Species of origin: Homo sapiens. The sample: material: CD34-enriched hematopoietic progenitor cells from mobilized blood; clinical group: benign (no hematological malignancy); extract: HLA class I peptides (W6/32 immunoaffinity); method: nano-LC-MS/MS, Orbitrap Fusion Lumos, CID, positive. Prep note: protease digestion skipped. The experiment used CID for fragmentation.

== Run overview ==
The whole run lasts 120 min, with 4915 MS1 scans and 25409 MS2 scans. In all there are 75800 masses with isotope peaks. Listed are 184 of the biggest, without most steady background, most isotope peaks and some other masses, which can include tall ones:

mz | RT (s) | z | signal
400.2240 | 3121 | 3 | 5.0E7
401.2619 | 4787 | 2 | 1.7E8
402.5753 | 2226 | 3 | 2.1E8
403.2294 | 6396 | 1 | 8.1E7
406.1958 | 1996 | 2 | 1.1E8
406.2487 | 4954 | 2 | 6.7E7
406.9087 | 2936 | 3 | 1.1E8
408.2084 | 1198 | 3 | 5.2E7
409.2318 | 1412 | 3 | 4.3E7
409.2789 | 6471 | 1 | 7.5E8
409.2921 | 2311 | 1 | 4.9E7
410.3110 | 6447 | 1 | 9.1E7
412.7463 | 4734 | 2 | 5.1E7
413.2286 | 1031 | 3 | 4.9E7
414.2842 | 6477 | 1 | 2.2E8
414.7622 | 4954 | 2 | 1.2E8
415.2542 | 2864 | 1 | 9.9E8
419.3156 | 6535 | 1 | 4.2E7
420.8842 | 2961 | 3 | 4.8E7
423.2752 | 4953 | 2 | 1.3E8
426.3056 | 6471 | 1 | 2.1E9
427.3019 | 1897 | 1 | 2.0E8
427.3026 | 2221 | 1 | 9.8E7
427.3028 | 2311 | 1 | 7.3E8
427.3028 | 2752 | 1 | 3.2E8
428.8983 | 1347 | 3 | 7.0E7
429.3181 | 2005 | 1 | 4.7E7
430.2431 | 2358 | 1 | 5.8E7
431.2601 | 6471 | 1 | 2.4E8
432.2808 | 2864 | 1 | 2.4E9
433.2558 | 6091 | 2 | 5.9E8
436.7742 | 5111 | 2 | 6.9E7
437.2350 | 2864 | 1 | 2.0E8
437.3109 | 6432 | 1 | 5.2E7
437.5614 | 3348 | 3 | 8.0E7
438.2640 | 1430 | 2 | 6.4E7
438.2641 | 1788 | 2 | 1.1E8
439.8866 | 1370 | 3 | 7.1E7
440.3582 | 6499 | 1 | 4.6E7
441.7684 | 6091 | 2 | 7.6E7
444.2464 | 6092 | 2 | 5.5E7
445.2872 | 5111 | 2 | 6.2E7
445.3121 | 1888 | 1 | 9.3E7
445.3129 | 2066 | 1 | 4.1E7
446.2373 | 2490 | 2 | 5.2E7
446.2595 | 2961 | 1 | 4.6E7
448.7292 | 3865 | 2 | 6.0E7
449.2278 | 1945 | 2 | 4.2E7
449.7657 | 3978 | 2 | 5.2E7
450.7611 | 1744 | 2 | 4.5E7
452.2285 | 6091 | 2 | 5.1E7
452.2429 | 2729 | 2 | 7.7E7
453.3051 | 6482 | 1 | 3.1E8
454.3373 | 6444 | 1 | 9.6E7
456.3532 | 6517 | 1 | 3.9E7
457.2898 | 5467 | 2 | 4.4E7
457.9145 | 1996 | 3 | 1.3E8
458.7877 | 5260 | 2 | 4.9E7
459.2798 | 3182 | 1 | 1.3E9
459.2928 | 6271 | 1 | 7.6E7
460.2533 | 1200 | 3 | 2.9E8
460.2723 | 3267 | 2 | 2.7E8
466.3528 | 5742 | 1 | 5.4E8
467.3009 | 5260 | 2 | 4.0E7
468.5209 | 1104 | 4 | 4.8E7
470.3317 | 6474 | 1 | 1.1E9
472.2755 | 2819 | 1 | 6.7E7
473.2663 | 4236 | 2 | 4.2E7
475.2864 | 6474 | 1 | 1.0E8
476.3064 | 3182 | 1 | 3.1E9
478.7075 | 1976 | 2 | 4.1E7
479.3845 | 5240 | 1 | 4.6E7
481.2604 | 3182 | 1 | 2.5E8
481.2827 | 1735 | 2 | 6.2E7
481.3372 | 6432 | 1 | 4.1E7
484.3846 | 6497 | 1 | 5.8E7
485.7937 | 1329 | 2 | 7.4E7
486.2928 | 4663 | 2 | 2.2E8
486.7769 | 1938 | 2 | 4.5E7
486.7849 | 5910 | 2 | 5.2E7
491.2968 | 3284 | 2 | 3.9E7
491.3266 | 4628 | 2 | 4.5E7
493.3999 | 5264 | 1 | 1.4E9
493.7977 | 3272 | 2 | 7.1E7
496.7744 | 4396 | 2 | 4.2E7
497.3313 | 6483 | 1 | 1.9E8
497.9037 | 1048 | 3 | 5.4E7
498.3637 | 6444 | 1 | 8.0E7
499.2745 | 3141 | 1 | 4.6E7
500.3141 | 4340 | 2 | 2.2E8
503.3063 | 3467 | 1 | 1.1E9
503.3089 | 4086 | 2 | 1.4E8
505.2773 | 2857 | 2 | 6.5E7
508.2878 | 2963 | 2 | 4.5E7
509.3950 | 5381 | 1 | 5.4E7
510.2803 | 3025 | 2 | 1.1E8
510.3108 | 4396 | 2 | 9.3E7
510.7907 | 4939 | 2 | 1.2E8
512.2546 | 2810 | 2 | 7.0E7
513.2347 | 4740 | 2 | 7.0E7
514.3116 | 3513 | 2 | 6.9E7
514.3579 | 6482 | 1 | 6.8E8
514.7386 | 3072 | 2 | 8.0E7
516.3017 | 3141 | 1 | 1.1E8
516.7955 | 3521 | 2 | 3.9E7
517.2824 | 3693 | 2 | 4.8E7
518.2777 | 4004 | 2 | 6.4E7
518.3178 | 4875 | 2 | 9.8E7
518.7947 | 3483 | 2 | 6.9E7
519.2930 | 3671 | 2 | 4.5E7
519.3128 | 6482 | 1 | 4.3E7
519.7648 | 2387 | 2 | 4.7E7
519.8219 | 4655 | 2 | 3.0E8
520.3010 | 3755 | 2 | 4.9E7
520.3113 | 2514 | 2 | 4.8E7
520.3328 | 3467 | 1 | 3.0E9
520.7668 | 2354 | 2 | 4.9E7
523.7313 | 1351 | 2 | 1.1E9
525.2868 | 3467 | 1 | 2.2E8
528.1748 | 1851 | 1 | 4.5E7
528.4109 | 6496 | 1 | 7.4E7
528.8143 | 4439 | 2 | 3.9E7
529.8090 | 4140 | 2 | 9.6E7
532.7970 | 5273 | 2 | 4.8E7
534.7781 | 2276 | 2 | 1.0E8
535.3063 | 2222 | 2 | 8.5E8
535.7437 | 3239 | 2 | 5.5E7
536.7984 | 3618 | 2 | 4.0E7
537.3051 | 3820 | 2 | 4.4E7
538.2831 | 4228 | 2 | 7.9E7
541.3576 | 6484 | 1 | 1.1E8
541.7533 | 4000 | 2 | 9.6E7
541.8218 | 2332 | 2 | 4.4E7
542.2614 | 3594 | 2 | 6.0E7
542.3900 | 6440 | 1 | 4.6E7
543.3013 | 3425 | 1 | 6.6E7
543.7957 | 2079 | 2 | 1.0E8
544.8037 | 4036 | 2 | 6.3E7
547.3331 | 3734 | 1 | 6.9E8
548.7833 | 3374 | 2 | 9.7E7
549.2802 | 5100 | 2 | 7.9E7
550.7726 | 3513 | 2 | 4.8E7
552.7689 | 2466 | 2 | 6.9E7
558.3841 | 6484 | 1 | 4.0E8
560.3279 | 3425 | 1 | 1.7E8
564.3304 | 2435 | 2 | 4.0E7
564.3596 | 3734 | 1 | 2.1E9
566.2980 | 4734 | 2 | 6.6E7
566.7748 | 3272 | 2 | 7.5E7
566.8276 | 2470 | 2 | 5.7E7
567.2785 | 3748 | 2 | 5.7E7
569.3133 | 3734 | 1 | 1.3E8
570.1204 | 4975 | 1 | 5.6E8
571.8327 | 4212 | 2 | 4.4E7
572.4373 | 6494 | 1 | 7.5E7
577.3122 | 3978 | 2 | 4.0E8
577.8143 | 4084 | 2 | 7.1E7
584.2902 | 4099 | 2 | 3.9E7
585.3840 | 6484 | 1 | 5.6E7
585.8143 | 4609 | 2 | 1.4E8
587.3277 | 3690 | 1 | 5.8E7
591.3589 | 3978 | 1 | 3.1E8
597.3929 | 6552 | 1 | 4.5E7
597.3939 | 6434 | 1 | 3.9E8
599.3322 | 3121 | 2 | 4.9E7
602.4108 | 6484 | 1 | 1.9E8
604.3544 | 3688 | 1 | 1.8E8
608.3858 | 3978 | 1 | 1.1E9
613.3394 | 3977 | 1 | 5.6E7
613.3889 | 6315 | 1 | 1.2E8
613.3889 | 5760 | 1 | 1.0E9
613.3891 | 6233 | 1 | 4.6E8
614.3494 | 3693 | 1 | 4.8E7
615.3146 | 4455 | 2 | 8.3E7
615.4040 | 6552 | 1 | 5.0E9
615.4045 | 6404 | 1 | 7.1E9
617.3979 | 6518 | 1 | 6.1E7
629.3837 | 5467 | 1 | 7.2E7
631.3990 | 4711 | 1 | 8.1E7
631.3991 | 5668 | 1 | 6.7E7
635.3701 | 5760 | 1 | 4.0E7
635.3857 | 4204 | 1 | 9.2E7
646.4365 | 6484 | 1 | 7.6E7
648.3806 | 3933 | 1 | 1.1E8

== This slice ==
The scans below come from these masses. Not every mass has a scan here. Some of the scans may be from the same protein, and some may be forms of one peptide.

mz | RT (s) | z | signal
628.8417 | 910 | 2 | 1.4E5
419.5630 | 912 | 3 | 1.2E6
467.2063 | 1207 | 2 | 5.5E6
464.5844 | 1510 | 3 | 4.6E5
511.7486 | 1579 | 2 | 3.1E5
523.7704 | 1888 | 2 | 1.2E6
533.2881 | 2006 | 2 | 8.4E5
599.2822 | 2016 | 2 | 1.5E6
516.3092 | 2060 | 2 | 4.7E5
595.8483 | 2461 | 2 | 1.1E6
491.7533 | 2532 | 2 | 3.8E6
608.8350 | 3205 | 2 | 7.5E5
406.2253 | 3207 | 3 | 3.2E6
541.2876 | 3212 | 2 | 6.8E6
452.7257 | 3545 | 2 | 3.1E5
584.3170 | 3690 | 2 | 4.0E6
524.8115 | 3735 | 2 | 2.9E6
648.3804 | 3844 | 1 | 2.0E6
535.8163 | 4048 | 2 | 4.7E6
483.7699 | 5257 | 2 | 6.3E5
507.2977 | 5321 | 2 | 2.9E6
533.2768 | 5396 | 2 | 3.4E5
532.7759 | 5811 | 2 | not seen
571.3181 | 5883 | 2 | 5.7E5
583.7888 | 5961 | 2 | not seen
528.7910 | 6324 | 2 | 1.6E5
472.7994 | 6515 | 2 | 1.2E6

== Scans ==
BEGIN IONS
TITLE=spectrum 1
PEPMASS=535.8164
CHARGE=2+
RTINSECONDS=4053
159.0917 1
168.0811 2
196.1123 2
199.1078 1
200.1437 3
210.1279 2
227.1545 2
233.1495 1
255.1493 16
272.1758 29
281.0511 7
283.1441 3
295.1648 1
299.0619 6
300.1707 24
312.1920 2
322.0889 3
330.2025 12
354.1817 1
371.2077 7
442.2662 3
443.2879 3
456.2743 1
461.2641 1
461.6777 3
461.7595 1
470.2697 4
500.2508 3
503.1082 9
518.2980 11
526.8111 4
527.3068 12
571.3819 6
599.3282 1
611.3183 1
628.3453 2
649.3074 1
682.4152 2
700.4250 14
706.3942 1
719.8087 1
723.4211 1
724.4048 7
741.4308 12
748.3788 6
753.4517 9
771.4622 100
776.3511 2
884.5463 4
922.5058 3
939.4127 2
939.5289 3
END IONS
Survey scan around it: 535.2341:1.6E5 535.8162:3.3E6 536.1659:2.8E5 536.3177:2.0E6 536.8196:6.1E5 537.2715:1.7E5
Hits:
1. WLAEKLPTL | confident, 99%
Ion assignments:
771.4622 y7
272.1758 a2
300.1707 b2
700.4250 y6
741.4308 b6
330.2025 y3
527.3068 p-NH3++
753.4517 y7-H2O
724.4048 b6-NH3
371.2077 b3
571.3819 y5
470.2697 b8++
884.5463 y8
526.8111 p-H2O++
922.5058 b8-NH3
500.2508 b4
443.2879 y4
442.2662 internal LAEK
939.5289 b8
628.3453 b5
312.1920 y3-H2O
682.4152 y6-H2O
611.3183 b5-NH3
159.0917 Imm-W
461.2641 b8-H2O++
233.1495 y2
461.7595 b8-NH3++
723.4211 b6-H2O
199.1078 internal PT

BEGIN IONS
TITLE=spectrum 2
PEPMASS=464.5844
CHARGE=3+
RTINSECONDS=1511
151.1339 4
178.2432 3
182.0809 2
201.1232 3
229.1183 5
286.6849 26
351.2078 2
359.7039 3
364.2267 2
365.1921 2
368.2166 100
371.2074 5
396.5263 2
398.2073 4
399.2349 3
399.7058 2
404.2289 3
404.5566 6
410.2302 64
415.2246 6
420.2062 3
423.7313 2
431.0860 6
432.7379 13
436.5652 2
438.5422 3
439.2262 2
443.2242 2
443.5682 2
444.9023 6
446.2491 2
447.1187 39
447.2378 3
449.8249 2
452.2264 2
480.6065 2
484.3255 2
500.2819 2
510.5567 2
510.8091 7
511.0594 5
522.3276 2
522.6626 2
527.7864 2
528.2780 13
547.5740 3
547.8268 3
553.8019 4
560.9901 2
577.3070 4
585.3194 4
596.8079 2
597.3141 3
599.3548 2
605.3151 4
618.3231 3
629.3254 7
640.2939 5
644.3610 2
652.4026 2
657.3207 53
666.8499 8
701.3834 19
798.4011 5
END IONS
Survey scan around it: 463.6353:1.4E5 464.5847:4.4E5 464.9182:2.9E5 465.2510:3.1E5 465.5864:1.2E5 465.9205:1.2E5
Hits:
1. REIEELRQRY | confident, 99%
Ion assignments:
368.2166 y5++
657.3207 b5
528.2780 b4
432.7379 y6++
629.3254 a5
640.2939 b5-NH3
605.3151 y4-NH3
553.8019 y8++
399.2349 b3
359.7039 y5-NH3++
618.3231 y9++
527.7864 b8++
182.0809 y1
500.2819 a4
423.7313 y6-H2O++

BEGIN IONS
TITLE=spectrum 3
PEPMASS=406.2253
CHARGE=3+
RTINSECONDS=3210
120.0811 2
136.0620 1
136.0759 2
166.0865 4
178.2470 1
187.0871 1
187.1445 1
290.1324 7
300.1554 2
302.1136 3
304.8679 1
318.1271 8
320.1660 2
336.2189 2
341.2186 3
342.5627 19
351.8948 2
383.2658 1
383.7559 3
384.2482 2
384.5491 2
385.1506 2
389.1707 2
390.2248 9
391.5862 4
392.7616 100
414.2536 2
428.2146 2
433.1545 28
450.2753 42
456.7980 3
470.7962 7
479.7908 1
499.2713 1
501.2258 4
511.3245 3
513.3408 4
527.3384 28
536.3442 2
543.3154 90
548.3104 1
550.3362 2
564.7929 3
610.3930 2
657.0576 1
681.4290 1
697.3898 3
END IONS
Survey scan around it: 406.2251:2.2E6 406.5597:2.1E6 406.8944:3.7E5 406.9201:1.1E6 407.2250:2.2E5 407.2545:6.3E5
Hits:
1. MWDQRLVRL | fairly confident, 90%
Ion assignments:
392.7616 y6++
543.3154 y8++
450.2753 y7++
433.1545 b3
318.1271 b2
290.1324 a2
302.1136 internal WD
384.2482 y6-NH3++

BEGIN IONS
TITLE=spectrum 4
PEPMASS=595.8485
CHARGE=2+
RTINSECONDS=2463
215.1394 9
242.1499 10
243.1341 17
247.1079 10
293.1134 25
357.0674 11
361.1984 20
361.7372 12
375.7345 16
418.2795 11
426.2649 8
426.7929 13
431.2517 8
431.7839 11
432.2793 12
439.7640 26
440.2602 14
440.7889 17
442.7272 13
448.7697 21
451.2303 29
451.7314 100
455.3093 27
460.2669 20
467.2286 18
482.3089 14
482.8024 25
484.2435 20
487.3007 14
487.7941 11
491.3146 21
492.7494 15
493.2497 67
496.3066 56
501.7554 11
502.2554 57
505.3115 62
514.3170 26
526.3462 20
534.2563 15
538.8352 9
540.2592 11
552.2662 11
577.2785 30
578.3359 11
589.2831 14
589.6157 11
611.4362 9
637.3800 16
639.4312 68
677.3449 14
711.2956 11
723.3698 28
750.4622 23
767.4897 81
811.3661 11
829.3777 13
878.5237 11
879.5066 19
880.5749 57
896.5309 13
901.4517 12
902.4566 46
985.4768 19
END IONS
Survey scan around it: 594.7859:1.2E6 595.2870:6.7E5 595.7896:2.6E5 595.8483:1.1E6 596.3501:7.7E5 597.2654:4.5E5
Hits:
1. GRIKAIQLEY | confident, 99%
Ion assignments:
767.4897 b7
639.4312 b6
505.3115 b9++
880.5749 b8
496.3066 b9-H2O++
455.3093 b4
293.1134 y2-H2O
750.4622 b7-NH3
526.3462 b5
440.7889 b8++
375.7345 b7-NH3++
534.2563 y4-H2O
432.2793 b8-NH3++
431.7839 b8-H2O++
552.2662 y4
611.4362 a6

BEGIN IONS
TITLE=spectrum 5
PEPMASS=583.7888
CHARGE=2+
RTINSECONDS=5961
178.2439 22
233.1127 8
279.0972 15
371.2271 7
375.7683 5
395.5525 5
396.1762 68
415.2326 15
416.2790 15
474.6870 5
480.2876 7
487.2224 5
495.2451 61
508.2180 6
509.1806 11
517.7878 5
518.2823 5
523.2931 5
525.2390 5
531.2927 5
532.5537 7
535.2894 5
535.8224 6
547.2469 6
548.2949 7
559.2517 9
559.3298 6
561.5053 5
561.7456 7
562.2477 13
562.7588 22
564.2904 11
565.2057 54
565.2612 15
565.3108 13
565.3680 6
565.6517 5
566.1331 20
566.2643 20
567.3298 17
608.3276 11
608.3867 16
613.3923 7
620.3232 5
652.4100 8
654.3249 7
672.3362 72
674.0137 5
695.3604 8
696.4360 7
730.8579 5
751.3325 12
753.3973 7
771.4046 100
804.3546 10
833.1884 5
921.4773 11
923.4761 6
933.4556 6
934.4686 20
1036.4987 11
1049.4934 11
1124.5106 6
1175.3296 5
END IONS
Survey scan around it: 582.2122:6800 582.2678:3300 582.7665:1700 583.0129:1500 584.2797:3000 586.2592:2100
Hits:
1. GLWDSLVYDV | confident, 99%
Ion assignments:
771.4046 b7
672.3362 b6
396.1762 y3
495.2451 y4
934.4686 b8
279.0972 internal YD
608.3276 y5
1049.4934 b9
559.2517 b5
695.3604 y6
233.1127 y2
654.3249 b6-H2O
753.3973 b7-H2O

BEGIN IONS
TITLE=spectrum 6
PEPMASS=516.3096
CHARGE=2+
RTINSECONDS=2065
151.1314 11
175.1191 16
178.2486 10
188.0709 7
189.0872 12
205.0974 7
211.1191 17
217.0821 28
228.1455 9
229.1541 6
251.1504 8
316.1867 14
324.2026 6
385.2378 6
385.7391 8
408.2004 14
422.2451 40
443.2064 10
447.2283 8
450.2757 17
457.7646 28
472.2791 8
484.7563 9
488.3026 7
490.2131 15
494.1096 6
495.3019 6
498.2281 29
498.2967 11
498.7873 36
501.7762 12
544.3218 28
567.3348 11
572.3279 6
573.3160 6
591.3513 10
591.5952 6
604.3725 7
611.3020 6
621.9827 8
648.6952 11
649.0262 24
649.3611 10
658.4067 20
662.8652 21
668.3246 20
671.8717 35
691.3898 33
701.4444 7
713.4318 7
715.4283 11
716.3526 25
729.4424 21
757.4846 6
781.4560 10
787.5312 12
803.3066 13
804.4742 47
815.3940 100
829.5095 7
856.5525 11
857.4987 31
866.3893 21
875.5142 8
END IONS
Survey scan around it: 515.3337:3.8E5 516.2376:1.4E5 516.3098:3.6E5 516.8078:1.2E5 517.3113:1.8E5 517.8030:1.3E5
Hits:
1. ARLFGLAQR | confident, 99%
Ion assignments:
804.4742 y7
691.3898 y6
857.4987 b8
544.3218 y5
729.4424 b7
658.4067 b6
211.1191 b2-NH3
175.1191 y1
228.1455 b2
472.2791 y8-NH3++
701.4444 a7
829.5095 a8
488.3026 b4
324.2026 b3-NH3

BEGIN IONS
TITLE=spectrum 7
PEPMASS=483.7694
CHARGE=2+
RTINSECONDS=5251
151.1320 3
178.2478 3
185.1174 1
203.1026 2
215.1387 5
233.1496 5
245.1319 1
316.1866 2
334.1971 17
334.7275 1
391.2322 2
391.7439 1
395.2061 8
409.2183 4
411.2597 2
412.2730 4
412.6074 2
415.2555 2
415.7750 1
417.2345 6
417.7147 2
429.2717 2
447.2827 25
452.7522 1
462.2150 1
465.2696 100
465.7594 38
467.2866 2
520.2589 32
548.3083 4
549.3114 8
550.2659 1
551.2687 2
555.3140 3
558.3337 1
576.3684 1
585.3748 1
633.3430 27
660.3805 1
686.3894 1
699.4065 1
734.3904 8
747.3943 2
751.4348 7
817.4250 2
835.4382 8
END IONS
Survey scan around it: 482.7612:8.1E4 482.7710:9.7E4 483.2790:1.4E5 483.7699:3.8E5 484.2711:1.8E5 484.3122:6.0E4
Hits:
1. MLAGFITTL | confident, 99%
Ion assignments:
520.2589 b5
633.3430 b6
447.2827 y4
334.1971 y3
734.3904 b7
835.4382 b8
233.1496 y2
215.1387 y2-H2O
817.4250 b8-H2O
429.2717 y4-H2O
316.1866 y3-H2O
245.1319 b2

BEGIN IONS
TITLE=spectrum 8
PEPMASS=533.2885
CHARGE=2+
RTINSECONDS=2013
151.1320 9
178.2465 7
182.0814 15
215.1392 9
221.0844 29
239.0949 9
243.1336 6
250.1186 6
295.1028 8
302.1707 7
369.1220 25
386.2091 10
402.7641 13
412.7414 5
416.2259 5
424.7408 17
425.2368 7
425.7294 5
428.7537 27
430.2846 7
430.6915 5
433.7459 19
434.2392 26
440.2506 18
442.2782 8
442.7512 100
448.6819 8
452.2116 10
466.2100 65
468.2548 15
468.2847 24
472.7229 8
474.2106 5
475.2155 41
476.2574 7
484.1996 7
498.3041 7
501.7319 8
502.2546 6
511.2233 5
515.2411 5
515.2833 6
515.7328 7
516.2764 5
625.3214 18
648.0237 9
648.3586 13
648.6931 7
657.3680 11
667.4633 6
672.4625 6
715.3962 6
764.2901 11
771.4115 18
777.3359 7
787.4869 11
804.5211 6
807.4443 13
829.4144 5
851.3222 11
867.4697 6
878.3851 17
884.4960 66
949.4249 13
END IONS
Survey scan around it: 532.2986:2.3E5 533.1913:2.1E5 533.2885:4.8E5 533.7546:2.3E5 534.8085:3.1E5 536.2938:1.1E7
Hits:
1. ARLTSQNLY | confident, 99%
Ion assignments:
442.7512 b8++
884.4960 b8
434.2392 b8-NH3++
433.7459 b8-H2O++
771.4115 b7
182.0814 y1
657.3680 b6
386.2091 b7++
442.2782 b4
302.1707 internal LTS
867.4697 b8-NH3

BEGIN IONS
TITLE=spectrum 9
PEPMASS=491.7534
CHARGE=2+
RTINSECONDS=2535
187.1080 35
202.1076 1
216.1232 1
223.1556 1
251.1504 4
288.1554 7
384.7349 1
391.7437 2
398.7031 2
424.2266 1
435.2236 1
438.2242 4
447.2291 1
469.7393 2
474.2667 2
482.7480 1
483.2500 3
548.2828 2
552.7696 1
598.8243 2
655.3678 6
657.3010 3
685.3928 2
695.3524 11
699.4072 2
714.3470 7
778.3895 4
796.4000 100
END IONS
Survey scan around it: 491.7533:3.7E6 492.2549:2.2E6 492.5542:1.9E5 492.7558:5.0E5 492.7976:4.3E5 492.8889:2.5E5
Hits:
1. HLPAEFTPA | confident, 99%
Ion assignments:
796.4000 b7
187.1080 y2
695.3524 b6
288.1554 y3
714.3470 y7-H2O
438.2242 b8-H2O++
778.3895 b7-H2O
251.1504 b2
548.2828 b5
398.7031 b7++
435.2236 y4
223.1556 a2
482.7480 p-H2O++
447.2291 b8++

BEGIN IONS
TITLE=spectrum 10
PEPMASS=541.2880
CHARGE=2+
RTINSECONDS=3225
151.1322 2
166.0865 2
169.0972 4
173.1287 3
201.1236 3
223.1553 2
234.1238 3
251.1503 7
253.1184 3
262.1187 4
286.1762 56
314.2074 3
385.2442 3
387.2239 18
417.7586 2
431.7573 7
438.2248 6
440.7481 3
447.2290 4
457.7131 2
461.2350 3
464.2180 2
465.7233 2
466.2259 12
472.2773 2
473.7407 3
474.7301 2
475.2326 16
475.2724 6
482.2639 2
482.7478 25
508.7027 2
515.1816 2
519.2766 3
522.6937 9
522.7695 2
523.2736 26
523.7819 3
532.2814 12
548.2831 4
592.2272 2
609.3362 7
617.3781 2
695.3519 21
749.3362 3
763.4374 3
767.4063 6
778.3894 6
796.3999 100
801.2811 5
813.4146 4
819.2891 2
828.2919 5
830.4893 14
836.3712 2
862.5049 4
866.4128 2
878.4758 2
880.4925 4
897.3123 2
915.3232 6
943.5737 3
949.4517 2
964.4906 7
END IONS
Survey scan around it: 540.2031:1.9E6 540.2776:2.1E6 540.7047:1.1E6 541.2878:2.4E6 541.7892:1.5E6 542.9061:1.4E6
Compared with scan 9, the neutral mass is about 99.07 Da heavier. Recurring here: that scan's b2, b5, b6, b7 and b8++. Moved by the same mass: that scan's y2 to 286.1762 (y3 here), y3 to 387.2239 (y4 here).
Hits:
1. HLPAEFTPAV | confident, 99%
Ion assignments:
796.3999 b7
286.1762 y3
482.7478 b9++
695.3519 b6
387.2239 y4
532.2814 p-H2O++
251.1503 b2
964.4906 b9
778.3894 b7-H2O
438.2248 b8-H2O++
447.2290 b8++
169.0972 internal PA
548.2831 b5
813.4146 y8-H2O
473.7407 b9-H2O++
223.1553 a2

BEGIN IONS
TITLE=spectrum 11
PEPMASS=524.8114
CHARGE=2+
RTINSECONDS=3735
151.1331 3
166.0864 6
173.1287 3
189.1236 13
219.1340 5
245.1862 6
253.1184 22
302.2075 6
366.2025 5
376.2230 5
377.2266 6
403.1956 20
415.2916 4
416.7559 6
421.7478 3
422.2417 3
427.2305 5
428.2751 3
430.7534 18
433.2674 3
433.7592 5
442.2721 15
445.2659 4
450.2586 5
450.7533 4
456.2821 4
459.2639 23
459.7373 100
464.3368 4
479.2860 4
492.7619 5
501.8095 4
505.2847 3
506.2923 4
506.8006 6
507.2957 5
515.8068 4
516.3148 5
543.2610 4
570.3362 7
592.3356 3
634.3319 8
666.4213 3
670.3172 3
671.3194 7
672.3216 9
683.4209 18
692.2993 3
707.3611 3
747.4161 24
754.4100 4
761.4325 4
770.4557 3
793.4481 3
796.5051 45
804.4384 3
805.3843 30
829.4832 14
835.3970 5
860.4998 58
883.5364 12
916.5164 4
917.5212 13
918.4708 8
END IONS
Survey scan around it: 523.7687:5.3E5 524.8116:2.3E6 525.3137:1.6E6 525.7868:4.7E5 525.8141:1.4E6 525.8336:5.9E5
Hits:
1. VRYSQLLGL | confident, 99%
Ion assignments:
860.4998 b7
747.4161 b6
459.2639 b8++
430.7534 b7++
917.5212 b8
189.1236 y2
634.3319 b5
302.2075 y3
450.2586 b8-H2O++
450.7533 b8-NH3++
415.2916 y4
515.8068 p-H2O++
422.2417 b7-NH3++
793.4481 y7
421.7478 b7-H2O++

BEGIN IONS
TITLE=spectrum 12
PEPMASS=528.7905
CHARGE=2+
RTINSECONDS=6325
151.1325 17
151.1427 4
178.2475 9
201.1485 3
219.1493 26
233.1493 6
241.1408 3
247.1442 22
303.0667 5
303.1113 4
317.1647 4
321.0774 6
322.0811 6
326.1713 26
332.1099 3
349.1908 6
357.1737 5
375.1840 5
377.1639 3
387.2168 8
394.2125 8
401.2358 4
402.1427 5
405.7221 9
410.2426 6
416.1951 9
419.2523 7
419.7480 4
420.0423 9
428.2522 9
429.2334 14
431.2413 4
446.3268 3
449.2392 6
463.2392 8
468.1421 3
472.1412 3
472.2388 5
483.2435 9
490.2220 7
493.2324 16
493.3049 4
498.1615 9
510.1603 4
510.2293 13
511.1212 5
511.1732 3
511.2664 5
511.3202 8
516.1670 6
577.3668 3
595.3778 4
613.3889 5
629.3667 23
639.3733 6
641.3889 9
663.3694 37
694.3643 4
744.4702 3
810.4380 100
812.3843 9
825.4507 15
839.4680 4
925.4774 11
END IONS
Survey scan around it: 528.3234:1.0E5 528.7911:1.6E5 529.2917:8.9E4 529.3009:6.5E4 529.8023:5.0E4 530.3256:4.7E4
Hits: no peptide assigned

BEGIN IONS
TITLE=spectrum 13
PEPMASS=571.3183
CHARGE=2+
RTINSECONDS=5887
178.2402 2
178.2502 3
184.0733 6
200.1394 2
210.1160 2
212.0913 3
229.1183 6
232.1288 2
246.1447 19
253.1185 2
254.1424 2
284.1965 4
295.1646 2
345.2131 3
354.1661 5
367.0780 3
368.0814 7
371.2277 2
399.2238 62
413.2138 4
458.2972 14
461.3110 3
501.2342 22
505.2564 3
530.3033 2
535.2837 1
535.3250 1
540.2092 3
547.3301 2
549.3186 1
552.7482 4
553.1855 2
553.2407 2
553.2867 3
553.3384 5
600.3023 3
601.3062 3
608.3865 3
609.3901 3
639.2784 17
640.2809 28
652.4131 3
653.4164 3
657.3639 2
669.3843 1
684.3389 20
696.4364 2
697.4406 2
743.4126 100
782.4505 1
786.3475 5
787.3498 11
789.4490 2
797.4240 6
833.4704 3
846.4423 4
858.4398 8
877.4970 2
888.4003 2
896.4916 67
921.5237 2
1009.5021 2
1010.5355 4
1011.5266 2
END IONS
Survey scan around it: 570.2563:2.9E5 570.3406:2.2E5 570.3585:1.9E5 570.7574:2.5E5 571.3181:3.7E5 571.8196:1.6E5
Hits:
1. GLLDPGMLVNI | confident, 99%
Ion assignments:
743.4126 y7
896.4916 b9
399.2238 b4
684.3389 b7
246.1447 y2
458.2972 y4
858.4398 y8
797.4240 b8
229.1183 y2-NH3
284.1965 b3
1010.5355 b10
345.2131 y3
371.2277 a4
535.2837 b6-H2O
Another precursor seems to contribute: DYNFVFTSF, charge 2, m/z 570.26; its peaks: y2 253.1185, y3 354.1661, y4 501.2342, b4 540.2092, y5 600.3023, b5 639.2784, b6 786.3475

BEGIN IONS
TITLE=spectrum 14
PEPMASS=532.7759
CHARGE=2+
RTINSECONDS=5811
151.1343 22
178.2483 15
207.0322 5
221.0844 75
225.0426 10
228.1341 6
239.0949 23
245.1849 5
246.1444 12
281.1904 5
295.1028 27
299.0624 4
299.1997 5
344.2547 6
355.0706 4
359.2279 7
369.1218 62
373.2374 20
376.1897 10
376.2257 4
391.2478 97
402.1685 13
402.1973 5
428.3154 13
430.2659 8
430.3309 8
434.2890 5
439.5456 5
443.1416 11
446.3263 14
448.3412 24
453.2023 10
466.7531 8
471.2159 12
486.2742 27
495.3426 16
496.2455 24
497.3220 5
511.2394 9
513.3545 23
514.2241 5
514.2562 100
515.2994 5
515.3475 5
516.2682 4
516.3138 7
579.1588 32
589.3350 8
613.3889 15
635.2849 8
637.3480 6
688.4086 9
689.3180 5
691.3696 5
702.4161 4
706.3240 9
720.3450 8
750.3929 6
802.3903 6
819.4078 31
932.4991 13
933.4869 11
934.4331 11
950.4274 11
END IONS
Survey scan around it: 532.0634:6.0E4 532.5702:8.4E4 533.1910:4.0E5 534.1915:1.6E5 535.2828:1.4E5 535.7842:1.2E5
Hits:
1. NLFEMAINL | fairly confident, 90%
Ion assignments:
819.4078 b7
932.4991 y8-H2O
246.1444 y2
706.3240 b6
635.2849 b5
430.2659 y4
359.2279 y3
228.1341 b2

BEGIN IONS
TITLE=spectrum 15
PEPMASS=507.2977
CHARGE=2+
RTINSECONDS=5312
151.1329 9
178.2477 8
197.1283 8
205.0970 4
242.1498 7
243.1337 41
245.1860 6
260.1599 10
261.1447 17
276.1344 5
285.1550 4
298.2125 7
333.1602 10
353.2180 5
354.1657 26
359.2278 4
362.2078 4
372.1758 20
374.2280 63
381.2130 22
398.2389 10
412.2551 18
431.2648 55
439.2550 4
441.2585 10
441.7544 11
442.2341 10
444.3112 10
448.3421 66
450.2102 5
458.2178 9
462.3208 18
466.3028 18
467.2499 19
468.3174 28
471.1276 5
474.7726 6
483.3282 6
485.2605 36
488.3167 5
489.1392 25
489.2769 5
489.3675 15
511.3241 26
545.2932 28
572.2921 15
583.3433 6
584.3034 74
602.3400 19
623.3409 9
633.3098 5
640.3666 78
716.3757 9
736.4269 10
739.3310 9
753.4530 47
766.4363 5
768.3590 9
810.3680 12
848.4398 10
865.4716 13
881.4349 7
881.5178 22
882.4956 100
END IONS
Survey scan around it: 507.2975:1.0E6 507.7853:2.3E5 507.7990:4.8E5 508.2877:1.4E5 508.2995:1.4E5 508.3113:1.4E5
Hits:
1. ALLNVELEL | confident, 99%
Ion assignments:
882.4956 b8
640.3666 b6
374.2280 y3
753.4530 b7
243.1337 y2-H2O
485.2605 y4-H2O
511.3241 b5
354.1657 internal ELE-H2O
372.1758 internal ELE
602.3400 y5
412.2551 b4
261.1447 y2
865.4716 b8-NH3
736.4269 b7-NH3
716.3757 y6
623.3409 b6-NH3
298.2125 b3
483.3282 a5

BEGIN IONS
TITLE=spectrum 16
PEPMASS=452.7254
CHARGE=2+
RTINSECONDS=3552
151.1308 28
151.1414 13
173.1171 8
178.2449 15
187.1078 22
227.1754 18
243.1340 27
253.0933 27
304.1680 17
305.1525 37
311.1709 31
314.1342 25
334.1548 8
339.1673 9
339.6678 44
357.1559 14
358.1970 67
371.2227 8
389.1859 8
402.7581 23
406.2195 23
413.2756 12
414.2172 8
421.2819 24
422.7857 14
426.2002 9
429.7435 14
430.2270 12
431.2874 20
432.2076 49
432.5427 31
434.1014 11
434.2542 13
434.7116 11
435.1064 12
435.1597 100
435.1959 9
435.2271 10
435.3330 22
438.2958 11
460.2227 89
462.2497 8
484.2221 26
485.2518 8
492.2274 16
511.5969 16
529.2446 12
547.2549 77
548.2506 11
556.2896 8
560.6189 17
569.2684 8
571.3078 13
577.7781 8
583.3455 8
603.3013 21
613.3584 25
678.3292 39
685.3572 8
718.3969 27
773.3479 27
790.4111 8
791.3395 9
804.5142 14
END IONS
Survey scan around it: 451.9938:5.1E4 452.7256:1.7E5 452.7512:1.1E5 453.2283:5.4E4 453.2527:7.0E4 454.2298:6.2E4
Hits:
1. GLMSASPEL | confident, 99%
Ion assignments:
460.2227 b5
547.2549 b6
358.1970 y3
243.1340 y2-H2O
773.3479 b8
314.1342 internal SPE
603.3013 y6
529.2446 b6-H2O
389.1859 b4
Another precursor seems to contribute: LLPPPPCPA, charge 2, m/z 452.75; its peaks: y2 187.1078, b2 227.1754, b4 421.2819, y5 484.2221, y7 678.3292, b7 718.3969

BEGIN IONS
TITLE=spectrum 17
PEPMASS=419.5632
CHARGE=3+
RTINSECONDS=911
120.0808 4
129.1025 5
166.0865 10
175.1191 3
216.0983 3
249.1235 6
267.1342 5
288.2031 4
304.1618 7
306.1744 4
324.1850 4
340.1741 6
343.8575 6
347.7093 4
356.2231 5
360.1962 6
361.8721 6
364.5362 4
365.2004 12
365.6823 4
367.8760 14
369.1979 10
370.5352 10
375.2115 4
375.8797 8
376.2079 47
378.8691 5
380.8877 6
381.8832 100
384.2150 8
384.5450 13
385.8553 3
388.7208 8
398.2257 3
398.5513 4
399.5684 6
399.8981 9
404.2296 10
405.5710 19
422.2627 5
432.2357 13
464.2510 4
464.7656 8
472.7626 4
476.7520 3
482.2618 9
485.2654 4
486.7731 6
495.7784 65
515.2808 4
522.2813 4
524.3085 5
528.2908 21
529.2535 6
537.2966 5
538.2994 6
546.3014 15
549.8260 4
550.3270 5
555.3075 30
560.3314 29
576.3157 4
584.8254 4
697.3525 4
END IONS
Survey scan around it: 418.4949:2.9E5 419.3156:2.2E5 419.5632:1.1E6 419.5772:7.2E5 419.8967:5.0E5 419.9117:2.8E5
Hits:
1. GRFAKSQSKTF | confident, 99%
Ion assignments:
495.7784 b9++
560.3314 b5
546.3014 b10++
432.2357 b4
166.0865 y1
482.2618 y4
249.1235 y2-H2O
340.1741 y6-H2O++
486.7731 b9-H2O++
267.1342 y2
537.2966 b10-H2O++
375.2115 internal RFA
464.2510 y4-H2O
697.3525 y6
120.0808 Imm-F
324.1850 b6++
522.2813 y9++

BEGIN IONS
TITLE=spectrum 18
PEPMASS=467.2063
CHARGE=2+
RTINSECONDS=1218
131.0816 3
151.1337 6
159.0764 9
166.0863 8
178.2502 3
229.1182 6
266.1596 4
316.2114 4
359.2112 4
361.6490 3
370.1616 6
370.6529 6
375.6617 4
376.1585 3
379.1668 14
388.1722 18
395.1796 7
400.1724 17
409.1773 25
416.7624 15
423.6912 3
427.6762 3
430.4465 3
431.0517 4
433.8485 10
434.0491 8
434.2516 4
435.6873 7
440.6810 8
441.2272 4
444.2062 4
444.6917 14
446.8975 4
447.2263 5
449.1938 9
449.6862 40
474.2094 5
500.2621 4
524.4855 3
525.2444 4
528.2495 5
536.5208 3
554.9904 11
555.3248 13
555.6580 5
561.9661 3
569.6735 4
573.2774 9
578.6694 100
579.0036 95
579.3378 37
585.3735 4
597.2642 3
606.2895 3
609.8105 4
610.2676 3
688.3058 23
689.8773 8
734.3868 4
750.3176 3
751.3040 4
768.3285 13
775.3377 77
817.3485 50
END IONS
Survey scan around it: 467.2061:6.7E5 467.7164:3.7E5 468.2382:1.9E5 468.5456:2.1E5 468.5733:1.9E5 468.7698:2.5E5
Hits:
1. SASDVHGNF | confident, 99%
Ion assignments:
775.3377 y7
688.3058 y6
388.1722 y7++
379.1668 y7-H2O++
768.3285 b8
573.2774 y5
159.0764 b2
166.0863 y1
474.2094 y4
375.6617 b8-H2O++
751.3040 b8-NH3
376.1585 b8-NH3++
750.3176 b8-H2O
423.6912 y8++
597.2642 b6
131.0816 a2

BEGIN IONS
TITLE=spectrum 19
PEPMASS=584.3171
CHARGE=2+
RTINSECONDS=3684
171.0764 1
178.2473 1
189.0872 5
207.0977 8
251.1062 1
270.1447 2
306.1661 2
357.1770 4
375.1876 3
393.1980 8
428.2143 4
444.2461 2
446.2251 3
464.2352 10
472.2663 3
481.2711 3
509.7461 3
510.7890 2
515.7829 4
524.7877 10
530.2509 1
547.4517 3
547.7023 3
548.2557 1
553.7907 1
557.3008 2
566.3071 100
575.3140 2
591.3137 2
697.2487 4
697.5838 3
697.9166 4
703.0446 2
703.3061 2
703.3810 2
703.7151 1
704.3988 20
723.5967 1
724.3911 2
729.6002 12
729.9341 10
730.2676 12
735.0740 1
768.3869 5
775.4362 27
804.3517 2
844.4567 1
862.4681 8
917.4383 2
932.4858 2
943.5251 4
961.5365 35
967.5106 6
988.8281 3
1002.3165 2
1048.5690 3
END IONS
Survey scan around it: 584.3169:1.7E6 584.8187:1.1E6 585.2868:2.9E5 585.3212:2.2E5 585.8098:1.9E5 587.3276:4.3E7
Hits:
1. SLDKFLASVST | confident, 99%
Ion assignments:
961.5365 b9
775.4362 b7
704.3988 b6
524.7877 b10++
464.2352 y5
393.1980 y4
862.4681 b8
207.0977 y2
967.5106 y9
189.0872 y2-H2O
943.5251 b9-H2O
515.7829 b10-H2O++
472.2663 b9-H2O++
1048.5690 b10
481.2711 b9++
375.1876 y4-H2O
446.2251 y5-H2O
575.3140 p-H2O++
444.2461 b4
306.1661 y3
591.3137 b5
724.3911 y7
844.4567 b8-H2O

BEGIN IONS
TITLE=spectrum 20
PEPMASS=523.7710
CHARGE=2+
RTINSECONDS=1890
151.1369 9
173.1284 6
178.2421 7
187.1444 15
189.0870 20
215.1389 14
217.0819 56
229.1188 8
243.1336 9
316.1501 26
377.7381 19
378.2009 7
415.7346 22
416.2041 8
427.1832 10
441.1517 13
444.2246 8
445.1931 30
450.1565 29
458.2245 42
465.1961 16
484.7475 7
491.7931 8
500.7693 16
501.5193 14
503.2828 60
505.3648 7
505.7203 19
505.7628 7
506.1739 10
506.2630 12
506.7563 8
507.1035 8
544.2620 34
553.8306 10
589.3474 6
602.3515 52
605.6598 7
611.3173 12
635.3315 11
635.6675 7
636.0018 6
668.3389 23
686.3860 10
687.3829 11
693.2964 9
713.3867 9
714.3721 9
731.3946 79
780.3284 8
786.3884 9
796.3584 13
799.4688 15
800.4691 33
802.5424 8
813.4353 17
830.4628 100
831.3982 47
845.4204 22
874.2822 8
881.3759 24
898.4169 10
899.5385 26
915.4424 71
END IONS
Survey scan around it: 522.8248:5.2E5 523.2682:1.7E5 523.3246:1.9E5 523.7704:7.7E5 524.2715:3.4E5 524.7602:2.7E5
Hits:
1. SEVEVKNEI | confident, 99%
Ion assignments:
830.4628 y7
731.3946 y6
915.4424 b8
503.2828 y4
217.0819 b2
602.3515 y5
458.2245 b8++
544.2620 b5
445.1931 b4
316.1501 b3
415.7346 y7++
189.0870 a2
813.4353 y7-NH3
898.4169 b8-NH3
427.1832 b4-H2O
243.1336 y2-H2O
714.3721 y6-NH3
713.3867 y6-H2O
229.1188 internal EV

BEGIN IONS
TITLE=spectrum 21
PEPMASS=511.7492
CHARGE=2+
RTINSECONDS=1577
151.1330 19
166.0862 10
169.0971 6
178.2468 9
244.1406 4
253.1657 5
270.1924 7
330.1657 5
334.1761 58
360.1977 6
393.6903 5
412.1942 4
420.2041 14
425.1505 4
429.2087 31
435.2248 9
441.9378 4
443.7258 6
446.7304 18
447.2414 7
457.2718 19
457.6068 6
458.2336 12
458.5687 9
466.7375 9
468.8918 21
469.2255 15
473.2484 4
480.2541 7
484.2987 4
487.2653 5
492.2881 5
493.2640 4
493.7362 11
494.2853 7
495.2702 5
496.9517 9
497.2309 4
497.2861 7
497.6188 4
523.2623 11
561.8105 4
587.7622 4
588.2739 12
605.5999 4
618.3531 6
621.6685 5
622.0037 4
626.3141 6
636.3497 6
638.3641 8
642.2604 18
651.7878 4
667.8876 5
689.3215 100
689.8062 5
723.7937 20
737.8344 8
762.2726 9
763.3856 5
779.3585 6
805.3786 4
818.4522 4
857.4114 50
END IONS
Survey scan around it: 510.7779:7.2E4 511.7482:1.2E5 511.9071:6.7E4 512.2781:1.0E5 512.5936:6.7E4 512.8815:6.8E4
Hits:
1. SRTQDTPAF | confident, 99%
Ion assignments:
689.3215 b6
334.1761 y3
857.4114 b8
429.2087 b8++
420.2041 b8-H2O++
588.2739 b5
166.0862 y1
435.2248 y4
779.3585 y7
169.0971 internal PA
393.6903 b7++
473.2484 b4
244.1406 b2

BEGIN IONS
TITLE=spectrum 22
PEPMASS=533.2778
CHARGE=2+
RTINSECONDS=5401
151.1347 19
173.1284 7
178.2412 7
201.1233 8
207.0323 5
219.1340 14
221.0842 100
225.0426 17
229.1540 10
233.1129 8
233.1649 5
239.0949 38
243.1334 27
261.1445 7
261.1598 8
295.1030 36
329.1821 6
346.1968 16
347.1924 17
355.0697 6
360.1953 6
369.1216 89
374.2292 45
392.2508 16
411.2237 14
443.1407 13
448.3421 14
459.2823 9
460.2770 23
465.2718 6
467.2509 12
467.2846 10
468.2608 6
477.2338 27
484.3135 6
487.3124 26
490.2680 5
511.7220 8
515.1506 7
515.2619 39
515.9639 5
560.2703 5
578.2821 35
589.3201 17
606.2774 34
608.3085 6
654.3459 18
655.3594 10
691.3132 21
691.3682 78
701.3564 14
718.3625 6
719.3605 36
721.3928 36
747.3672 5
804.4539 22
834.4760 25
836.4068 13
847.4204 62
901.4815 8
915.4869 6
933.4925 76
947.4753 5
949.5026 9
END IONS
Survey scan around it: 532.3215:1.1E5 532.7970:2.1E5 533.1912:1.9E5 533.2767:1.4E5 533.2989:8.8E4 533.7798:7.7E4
Hits:
1. SLFEELQSL | confident, 98%
Ion assignments:
691.3682 a6
847.4204 b7
719.3605 b6
578.2821 a5
606.2774 b5
477.2338 b4
460.2770 y4
589.3201 y5
347.1924 y3
219.1340 y2
701.3564 b6-H2O
201.1233 b2
173.1284 a2
718.3625 y6
329.1821 y3-H2O

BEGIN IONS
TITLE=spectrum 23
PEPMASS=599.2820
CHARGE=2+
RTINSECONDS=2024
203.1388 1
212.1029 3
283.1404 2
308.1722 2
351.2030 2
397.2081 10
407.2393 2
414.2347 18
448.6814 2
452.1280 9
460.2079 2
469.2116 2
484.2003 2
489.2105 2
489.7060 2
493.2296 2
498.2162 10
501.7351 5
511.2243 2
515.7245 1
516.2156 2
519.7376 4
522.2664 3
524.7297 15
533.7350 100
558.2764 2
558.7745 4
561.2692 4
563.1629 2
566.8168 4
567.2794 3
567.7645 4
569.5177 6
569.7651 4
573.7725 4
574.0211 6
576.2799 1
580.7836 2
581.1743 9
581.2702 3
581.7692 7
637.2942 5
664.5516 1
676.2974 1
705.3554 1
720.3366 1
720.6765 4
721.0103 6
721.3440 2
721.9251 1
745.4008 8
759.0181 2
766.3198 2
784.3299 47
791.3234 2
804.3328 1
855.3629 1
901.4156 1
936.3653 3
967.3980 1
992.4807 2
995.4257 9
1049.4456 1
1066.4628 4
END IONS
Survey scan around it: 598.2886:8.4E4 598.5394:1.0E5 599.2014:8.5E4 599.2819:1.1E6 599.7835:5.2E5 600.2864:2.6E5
Hits:
1. VAHVDDM[Oxidation]PNAL | confident, 99%
Ion assignments:
533.7350 b10++
784.3299 b7
414.2347 y4
524.7297 b10-H2O++
397.2081 y4-NH3
498.2162 b9++
995.4257 b9
637.2942 b6
1066.4628 b10
561.2692 y5
522.2664 b5
567.2794 p-CH4SO++
212.1029 internal PN
489.2105 b9-H2O++
283.1404 internal PNA
308.1722 b3
489.7060 b9-NH3++
766.3198 b7-H2O
407.2393 b4
791.3234 y7
1049.4456 b10-NH3
203.1388 y2
676.2974 y6

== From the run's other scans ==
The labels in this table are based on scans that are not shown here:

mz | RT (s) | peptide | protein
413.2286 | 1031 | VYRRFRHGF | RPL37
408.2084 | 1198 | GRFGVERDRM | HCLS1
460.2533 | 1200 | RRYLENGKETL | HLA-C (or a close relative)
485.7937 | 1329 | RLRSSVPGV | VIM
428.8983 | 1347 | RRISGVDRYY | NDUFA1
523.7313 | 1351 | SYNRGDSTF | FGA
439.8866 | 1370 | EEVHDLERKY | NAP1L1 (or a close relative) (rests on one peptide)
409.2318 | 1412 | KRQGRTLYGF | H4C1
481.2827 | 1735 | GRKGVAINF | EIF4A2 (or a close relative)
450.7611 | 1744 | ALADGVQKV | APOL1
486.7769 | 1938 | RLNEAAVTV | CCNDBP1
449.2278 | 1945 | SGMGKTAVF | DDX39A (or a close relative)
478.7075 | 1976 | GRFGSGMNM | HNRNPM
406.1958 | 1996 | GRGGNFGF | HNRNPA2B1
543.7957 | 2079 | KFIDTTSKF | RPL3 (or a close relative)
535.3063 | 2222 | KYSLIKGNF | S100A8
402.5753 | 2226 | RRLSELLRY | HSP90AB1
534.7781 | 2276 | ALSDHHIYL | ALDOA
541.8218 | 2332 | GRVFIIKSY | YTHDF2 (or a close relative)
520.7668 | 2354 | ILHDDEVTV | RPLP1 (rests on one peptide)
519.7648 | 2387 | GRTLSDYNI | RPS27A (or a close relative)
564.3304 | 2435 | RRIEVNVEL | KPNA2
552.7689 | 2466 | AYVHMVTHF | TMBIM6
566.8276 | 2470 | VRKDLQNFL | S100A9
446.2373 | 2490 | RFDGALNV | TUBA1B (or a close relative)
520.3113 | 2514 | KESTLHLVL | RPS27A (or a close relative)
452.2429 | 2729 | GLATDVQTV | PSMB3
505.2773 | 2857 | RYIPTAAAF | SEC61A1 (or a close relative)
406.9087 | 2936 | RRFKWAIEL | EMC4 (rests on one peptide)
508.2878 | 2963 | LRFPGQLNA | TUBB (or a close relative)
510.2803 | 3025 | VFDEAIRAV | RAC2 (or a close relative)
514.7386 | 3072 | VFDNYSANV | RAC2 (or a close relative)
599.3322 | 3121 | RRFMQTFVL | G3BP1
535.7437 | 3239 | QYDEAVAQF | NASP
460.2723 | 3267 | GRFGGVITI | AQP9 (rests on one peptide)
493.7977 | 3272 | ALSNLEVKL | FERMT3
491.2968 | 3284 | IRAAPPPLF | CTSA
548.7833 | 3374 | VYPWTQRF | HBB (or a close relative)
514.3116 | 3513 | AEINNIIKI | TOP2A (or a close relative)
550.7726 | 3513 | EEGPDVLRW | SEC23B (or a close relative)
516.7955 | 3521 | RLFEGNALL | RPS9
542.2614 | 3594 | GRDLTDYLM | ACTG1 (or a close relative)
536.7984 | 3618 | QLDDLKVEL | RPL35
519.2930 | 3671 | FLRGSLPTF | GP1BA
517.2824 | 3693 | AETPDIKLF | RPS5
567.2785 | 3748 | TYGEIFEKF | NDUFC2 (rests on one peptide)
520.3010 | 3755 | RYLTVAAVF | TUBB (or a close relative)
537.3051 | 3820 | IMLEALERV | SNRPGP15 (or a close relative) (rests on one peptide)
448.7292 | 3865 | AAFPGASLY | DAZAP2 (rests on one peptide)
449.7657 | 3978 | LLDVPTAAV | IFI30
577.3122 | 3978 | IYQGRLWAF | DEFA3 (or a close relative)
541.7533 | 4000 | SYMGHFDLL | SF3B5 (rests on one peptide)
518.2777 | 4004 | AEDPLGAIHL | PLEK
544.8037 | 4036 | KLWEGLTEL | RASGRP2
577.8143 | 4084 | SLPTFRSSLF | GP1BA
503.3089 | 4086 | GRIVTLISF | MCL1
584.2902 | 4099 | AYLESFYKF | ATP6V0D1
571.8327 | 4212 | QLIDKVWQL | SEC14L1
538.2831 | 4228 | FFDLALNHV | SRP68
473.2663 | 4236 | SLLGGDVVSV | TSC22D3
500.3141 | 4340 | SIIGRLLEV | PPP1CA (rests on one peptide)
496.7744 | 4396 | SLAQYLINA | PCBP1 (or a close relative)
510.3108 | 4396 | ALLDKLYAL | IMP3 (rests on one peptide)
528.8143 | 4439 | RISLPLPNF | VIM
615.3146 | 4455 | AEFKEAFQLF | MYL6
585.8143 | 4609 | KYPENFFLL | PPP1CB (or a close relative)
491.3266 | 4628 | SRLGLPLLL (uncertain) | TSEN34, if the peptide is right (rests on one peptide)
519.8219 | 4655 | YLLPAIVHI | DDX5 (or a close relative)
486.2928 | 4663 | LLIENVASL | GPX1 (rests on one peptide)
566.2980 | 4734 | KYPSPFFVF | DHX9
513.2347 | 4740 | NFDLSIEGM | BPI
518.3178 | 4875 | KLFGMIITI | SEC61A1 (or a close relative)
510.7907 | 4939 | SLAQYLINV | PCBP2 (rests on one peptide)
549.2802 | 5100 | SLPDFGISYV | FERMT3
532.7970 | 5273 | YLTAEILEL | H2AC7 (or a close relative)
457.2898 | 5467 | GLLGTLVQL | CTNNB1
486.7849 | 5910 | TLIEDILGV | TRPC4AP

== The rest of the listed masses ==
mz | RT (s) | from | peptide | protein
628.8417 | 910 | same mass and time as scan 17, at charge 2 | GRFAKSQSKTF | C3AR1
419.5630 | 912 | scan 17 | GRFAKSQSKTF | C3AR1
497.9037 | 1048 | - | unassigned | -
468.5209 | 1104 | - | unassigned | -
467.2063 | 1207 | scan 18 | SASDVHGNF | SNX17
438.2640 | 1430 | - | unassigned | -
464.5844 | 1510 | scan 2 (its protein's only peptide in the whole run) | REIEELRQRY | STK3 (rests on one peptide)
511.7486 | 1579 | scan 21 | SRTQDTPAF | SIPA1
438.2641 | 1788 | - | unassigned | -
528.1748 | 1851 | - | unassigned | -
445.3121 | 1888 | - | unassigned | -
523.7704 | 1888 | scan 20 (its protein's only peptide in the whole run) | SEVEVKNEI | LRRFIP1 (rests on one peptide)
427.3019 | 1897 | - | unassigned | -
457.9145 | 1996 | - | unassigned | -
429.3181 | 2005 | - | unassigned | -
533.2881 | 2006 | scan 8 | ARLTSQNLY | C3AR1
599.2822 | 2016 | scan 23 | VAHVDDM[Oxidation]PNAL | HBA1 (or a close relative)
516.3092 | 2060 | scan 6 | ARLFGLAQR | NFKB2
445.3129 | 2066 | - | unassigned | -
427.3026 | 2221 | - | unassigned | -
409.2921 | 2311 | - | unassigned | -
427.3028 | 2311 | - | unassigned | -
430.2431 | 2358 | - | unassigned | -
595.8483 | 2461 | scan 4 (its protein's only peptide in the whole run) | GRIKAIQLEY | PSMD3 (rests on one peptide)
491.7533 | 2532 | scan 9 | HLPAEFTPA | HBA1 (or a close relative)
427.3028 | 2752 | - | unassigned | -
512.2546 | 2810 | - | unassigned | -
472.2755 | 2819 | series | probably an ethoxylated polymer, one of a series 44.026 Da apart in neutral mass | -
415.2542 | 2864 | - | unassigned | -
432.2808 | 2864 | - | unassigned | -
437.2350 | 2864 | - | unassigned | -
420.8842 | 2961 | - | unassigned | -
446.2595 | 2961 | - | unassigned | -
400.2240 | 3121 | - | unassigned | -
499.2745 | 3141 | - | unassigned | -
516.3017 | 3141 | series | probably an ethoxylated polymer, one of a series 44.026 Da apart in neutral mass | -
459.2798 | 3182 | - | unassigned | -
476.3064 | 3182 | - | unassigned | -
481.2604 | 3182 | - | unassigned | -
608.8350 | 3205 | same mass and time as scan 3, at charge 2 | MWDQRLVRL | ARHGAP11A
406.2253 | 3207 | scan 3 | MWDQRLVRL | ARHGAP11A
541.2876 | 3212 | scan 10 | HLPAEFTPAV | HBA1 (or a close relative)
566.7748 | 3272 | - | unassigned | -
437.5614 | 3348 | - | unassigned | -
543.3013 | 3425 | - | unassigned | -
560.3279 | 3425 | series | probably an ethoxylated polymer, one of a series 44.026 Da apart in neutral mass | -
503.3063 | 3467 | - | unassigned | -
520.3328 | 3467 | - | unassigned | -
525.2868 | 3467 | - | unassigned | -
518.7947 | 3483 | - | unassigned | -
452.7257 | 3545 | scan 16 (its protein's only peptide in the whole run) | GLMSASPEL | PANK4 (rests on one peptide)
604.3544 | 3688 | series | probably an ethoxylated polymer, one of a series 44.026 Da apart in neutral mass | -
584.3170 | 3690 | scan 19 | SLDKFLASVST | HBA1 (or a close relative)
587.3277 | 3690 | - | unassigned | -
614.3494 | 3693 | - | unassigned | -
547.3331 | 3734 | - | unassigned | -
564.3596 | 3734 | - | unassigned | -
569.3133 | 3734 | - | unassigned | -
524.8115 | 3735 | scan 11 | VRYSQLLGL | SNX17
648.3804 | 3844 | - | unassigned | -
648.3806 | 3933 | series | probably an ethoxylated polymer, one of a series 44.026 Da apart in neutral mass | -
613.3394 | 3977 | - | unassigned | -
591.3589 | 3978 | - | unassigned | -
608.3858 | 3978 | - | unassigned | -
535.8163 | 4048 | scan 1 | WLAEKLPTL | CKAP5
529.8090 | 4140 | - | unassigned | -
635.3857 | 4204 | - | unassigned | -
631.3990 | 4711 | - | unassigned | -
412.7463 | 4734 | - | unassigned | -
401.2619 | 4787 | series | probably an ethoxylated polymer, one of a series 44.026 Da apart in neutral mass | -
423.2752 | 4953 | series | probably an ethoxylated polymer, one of a series 44.026 Da apart in neutral mass | -
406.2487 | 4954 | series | probably an ethoxylated polymer, one of a series 44.026 Da apart in neutral mass | -
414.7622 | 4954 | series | probably an ethoxylated polymer, one of a series 44.026 Da apart in neutral mass | -
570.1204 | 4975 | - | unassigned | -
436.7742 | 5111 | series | probably an ethoxylated polymer, one of a series 44.026 Da apart in neutral mass | -
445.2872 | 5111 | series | probably an ethoxylated polymer, one of a series 44.026 Da apart in neutral mass | -
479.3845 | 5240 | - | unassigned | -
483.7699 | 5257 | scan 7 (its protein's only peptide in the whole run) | MLAGFITTL | TMEM242 (rests on one peptide)
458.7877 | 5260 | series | probably an ethoxylated polymer, one of a series 44.026 Da apart in neutral mass | -
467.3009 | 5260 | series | probably an ethoxylated polymer, one of a series 44.026 Da apart in neutral mass | -
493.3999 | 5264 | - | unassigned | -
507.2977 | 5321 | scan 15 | ALLNVELEL | CCT7
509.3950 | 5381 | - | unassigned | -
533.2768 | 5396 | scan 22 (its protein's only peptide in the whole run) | SLFEELQSL | NT5C2 (rests on one peptide)
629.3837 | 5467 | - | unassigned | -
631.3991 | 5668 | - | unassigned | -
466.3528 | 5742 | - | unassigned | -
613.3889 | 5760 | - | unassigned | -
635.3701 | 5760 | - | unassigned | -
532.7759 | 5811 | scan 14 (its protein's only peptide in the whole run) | NLFEMAINL | VPS11 (rests on one peptide)
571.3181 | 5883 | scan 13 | GLLDPGMLVNI | NR2C2
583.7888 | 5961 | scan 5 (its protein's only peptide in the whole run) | GLWDSLVYDV | TRIP13 (rests on one peptide)
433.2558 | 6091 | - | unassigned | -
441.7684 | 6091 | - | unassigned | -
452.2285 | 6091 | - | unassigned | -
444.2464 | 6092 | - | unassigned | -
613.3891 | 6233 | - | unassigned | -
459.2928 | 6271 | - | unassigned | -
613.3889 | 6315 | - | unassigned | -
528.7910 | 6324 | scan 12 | unassigned | -
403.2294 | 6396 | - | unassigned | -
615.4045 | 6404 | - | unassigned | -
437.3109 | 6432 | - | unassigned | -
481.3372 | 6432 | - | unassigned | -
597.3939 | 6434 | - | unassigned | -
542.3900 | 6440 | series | probably an ethoxylated polymer, one of a series 44.026 Da apart in neutral mass | -
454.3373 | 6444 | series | probably an ethoxylated polymer, one of a series 44.026 Da apart in neutral mass | -
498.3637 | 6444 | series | probably an ethoxylated polymer, one of a series 44.026 Da apart in neutral mass | -
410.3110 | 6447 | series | probably an ethoxylated polymer, one of a series 44.026 Da apart in neutral mass | -
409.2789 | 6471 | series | probably an ethoxylated polymer, one of a series 44.026 Da apart in neutral mass | -
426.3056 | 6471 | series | probably an ethoxylated polymer, one of a series 44.026 Da apart in neutral mass | -
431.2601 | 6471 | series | probably an ethoxylated polymer, one of a series 44.026 Da apart in neutral mass | -
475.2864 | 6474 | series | probably an ethoxylated polymer, one of a series 44.026 Da apart in neutral mass | -
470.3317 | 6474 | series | probably an ethoxylated polymer, one of a series 44.026 Da apart in neutral mass | -
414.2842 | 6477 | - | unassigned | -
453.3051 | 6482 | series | probably an ethoxylated polymer, one of a series 44.026 Da apart in neutral mass | -
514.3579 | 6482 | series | probably an ethoxylated polymer, one of a series 44.026 Da apart in neutral mass | -
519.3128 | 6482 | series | probably an ethoxylated polymer, one of a series 44.026 Da apart in neutral mass | -
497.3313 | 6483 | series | probably an ethoxylated polymer, one of a series 44.026 Da apart in neutral mass | -
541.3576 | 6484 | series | probably an ethoxylated polymer, one of a series 44.026 Da apart in neutral mass | -
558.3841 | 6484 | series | probably an ethoxylated polymer, one of a series 44.026 Da apart in neutral mass | -
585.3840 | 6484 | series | probably an ethoxylated polymer, one of a series 44.026 Da apart in neutral mass | -
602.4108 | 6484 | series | probably an ethoxylated polymer, one of a series 44.026 Da apart in neutral mass | -
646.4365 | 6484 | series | probably an ethoxylated polymer, one of a series 44.026 Da apart in neutral mass | -
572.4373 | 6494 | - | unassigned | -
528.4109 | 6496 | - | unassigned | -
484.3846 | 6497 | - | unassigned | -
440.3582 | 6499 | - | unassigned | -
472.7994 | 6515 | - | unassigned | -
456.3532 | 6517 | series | probably an ethoxylated polymer, one of a series 44.026 Da apart in neutral mass | -
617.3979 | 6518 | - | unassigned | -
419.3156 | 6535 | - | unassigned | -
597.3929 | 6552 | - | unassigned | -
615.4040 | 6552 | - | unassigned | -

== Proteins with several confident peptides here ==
- Scans 8 and 17: 2 peptides of C3a anaphylatoxin chemotactic receptor (C3AR1, Q16581). These scans cover residues 247-255 and 366-376 of its 482 residues.
- Scans 9, 10, 19 and 23: 4 peptides of Hemoglobin subunit alpha (HBA1, P69905). These scans cover residues 71-81, 113-122 and 125-135 of its 142 residues.
- Scans 11 and 18: 2 peptides of Sorting nexin-17 (SNX17, Q15036). These scans cover residues 35-43 and 452-460 of its 470 residues.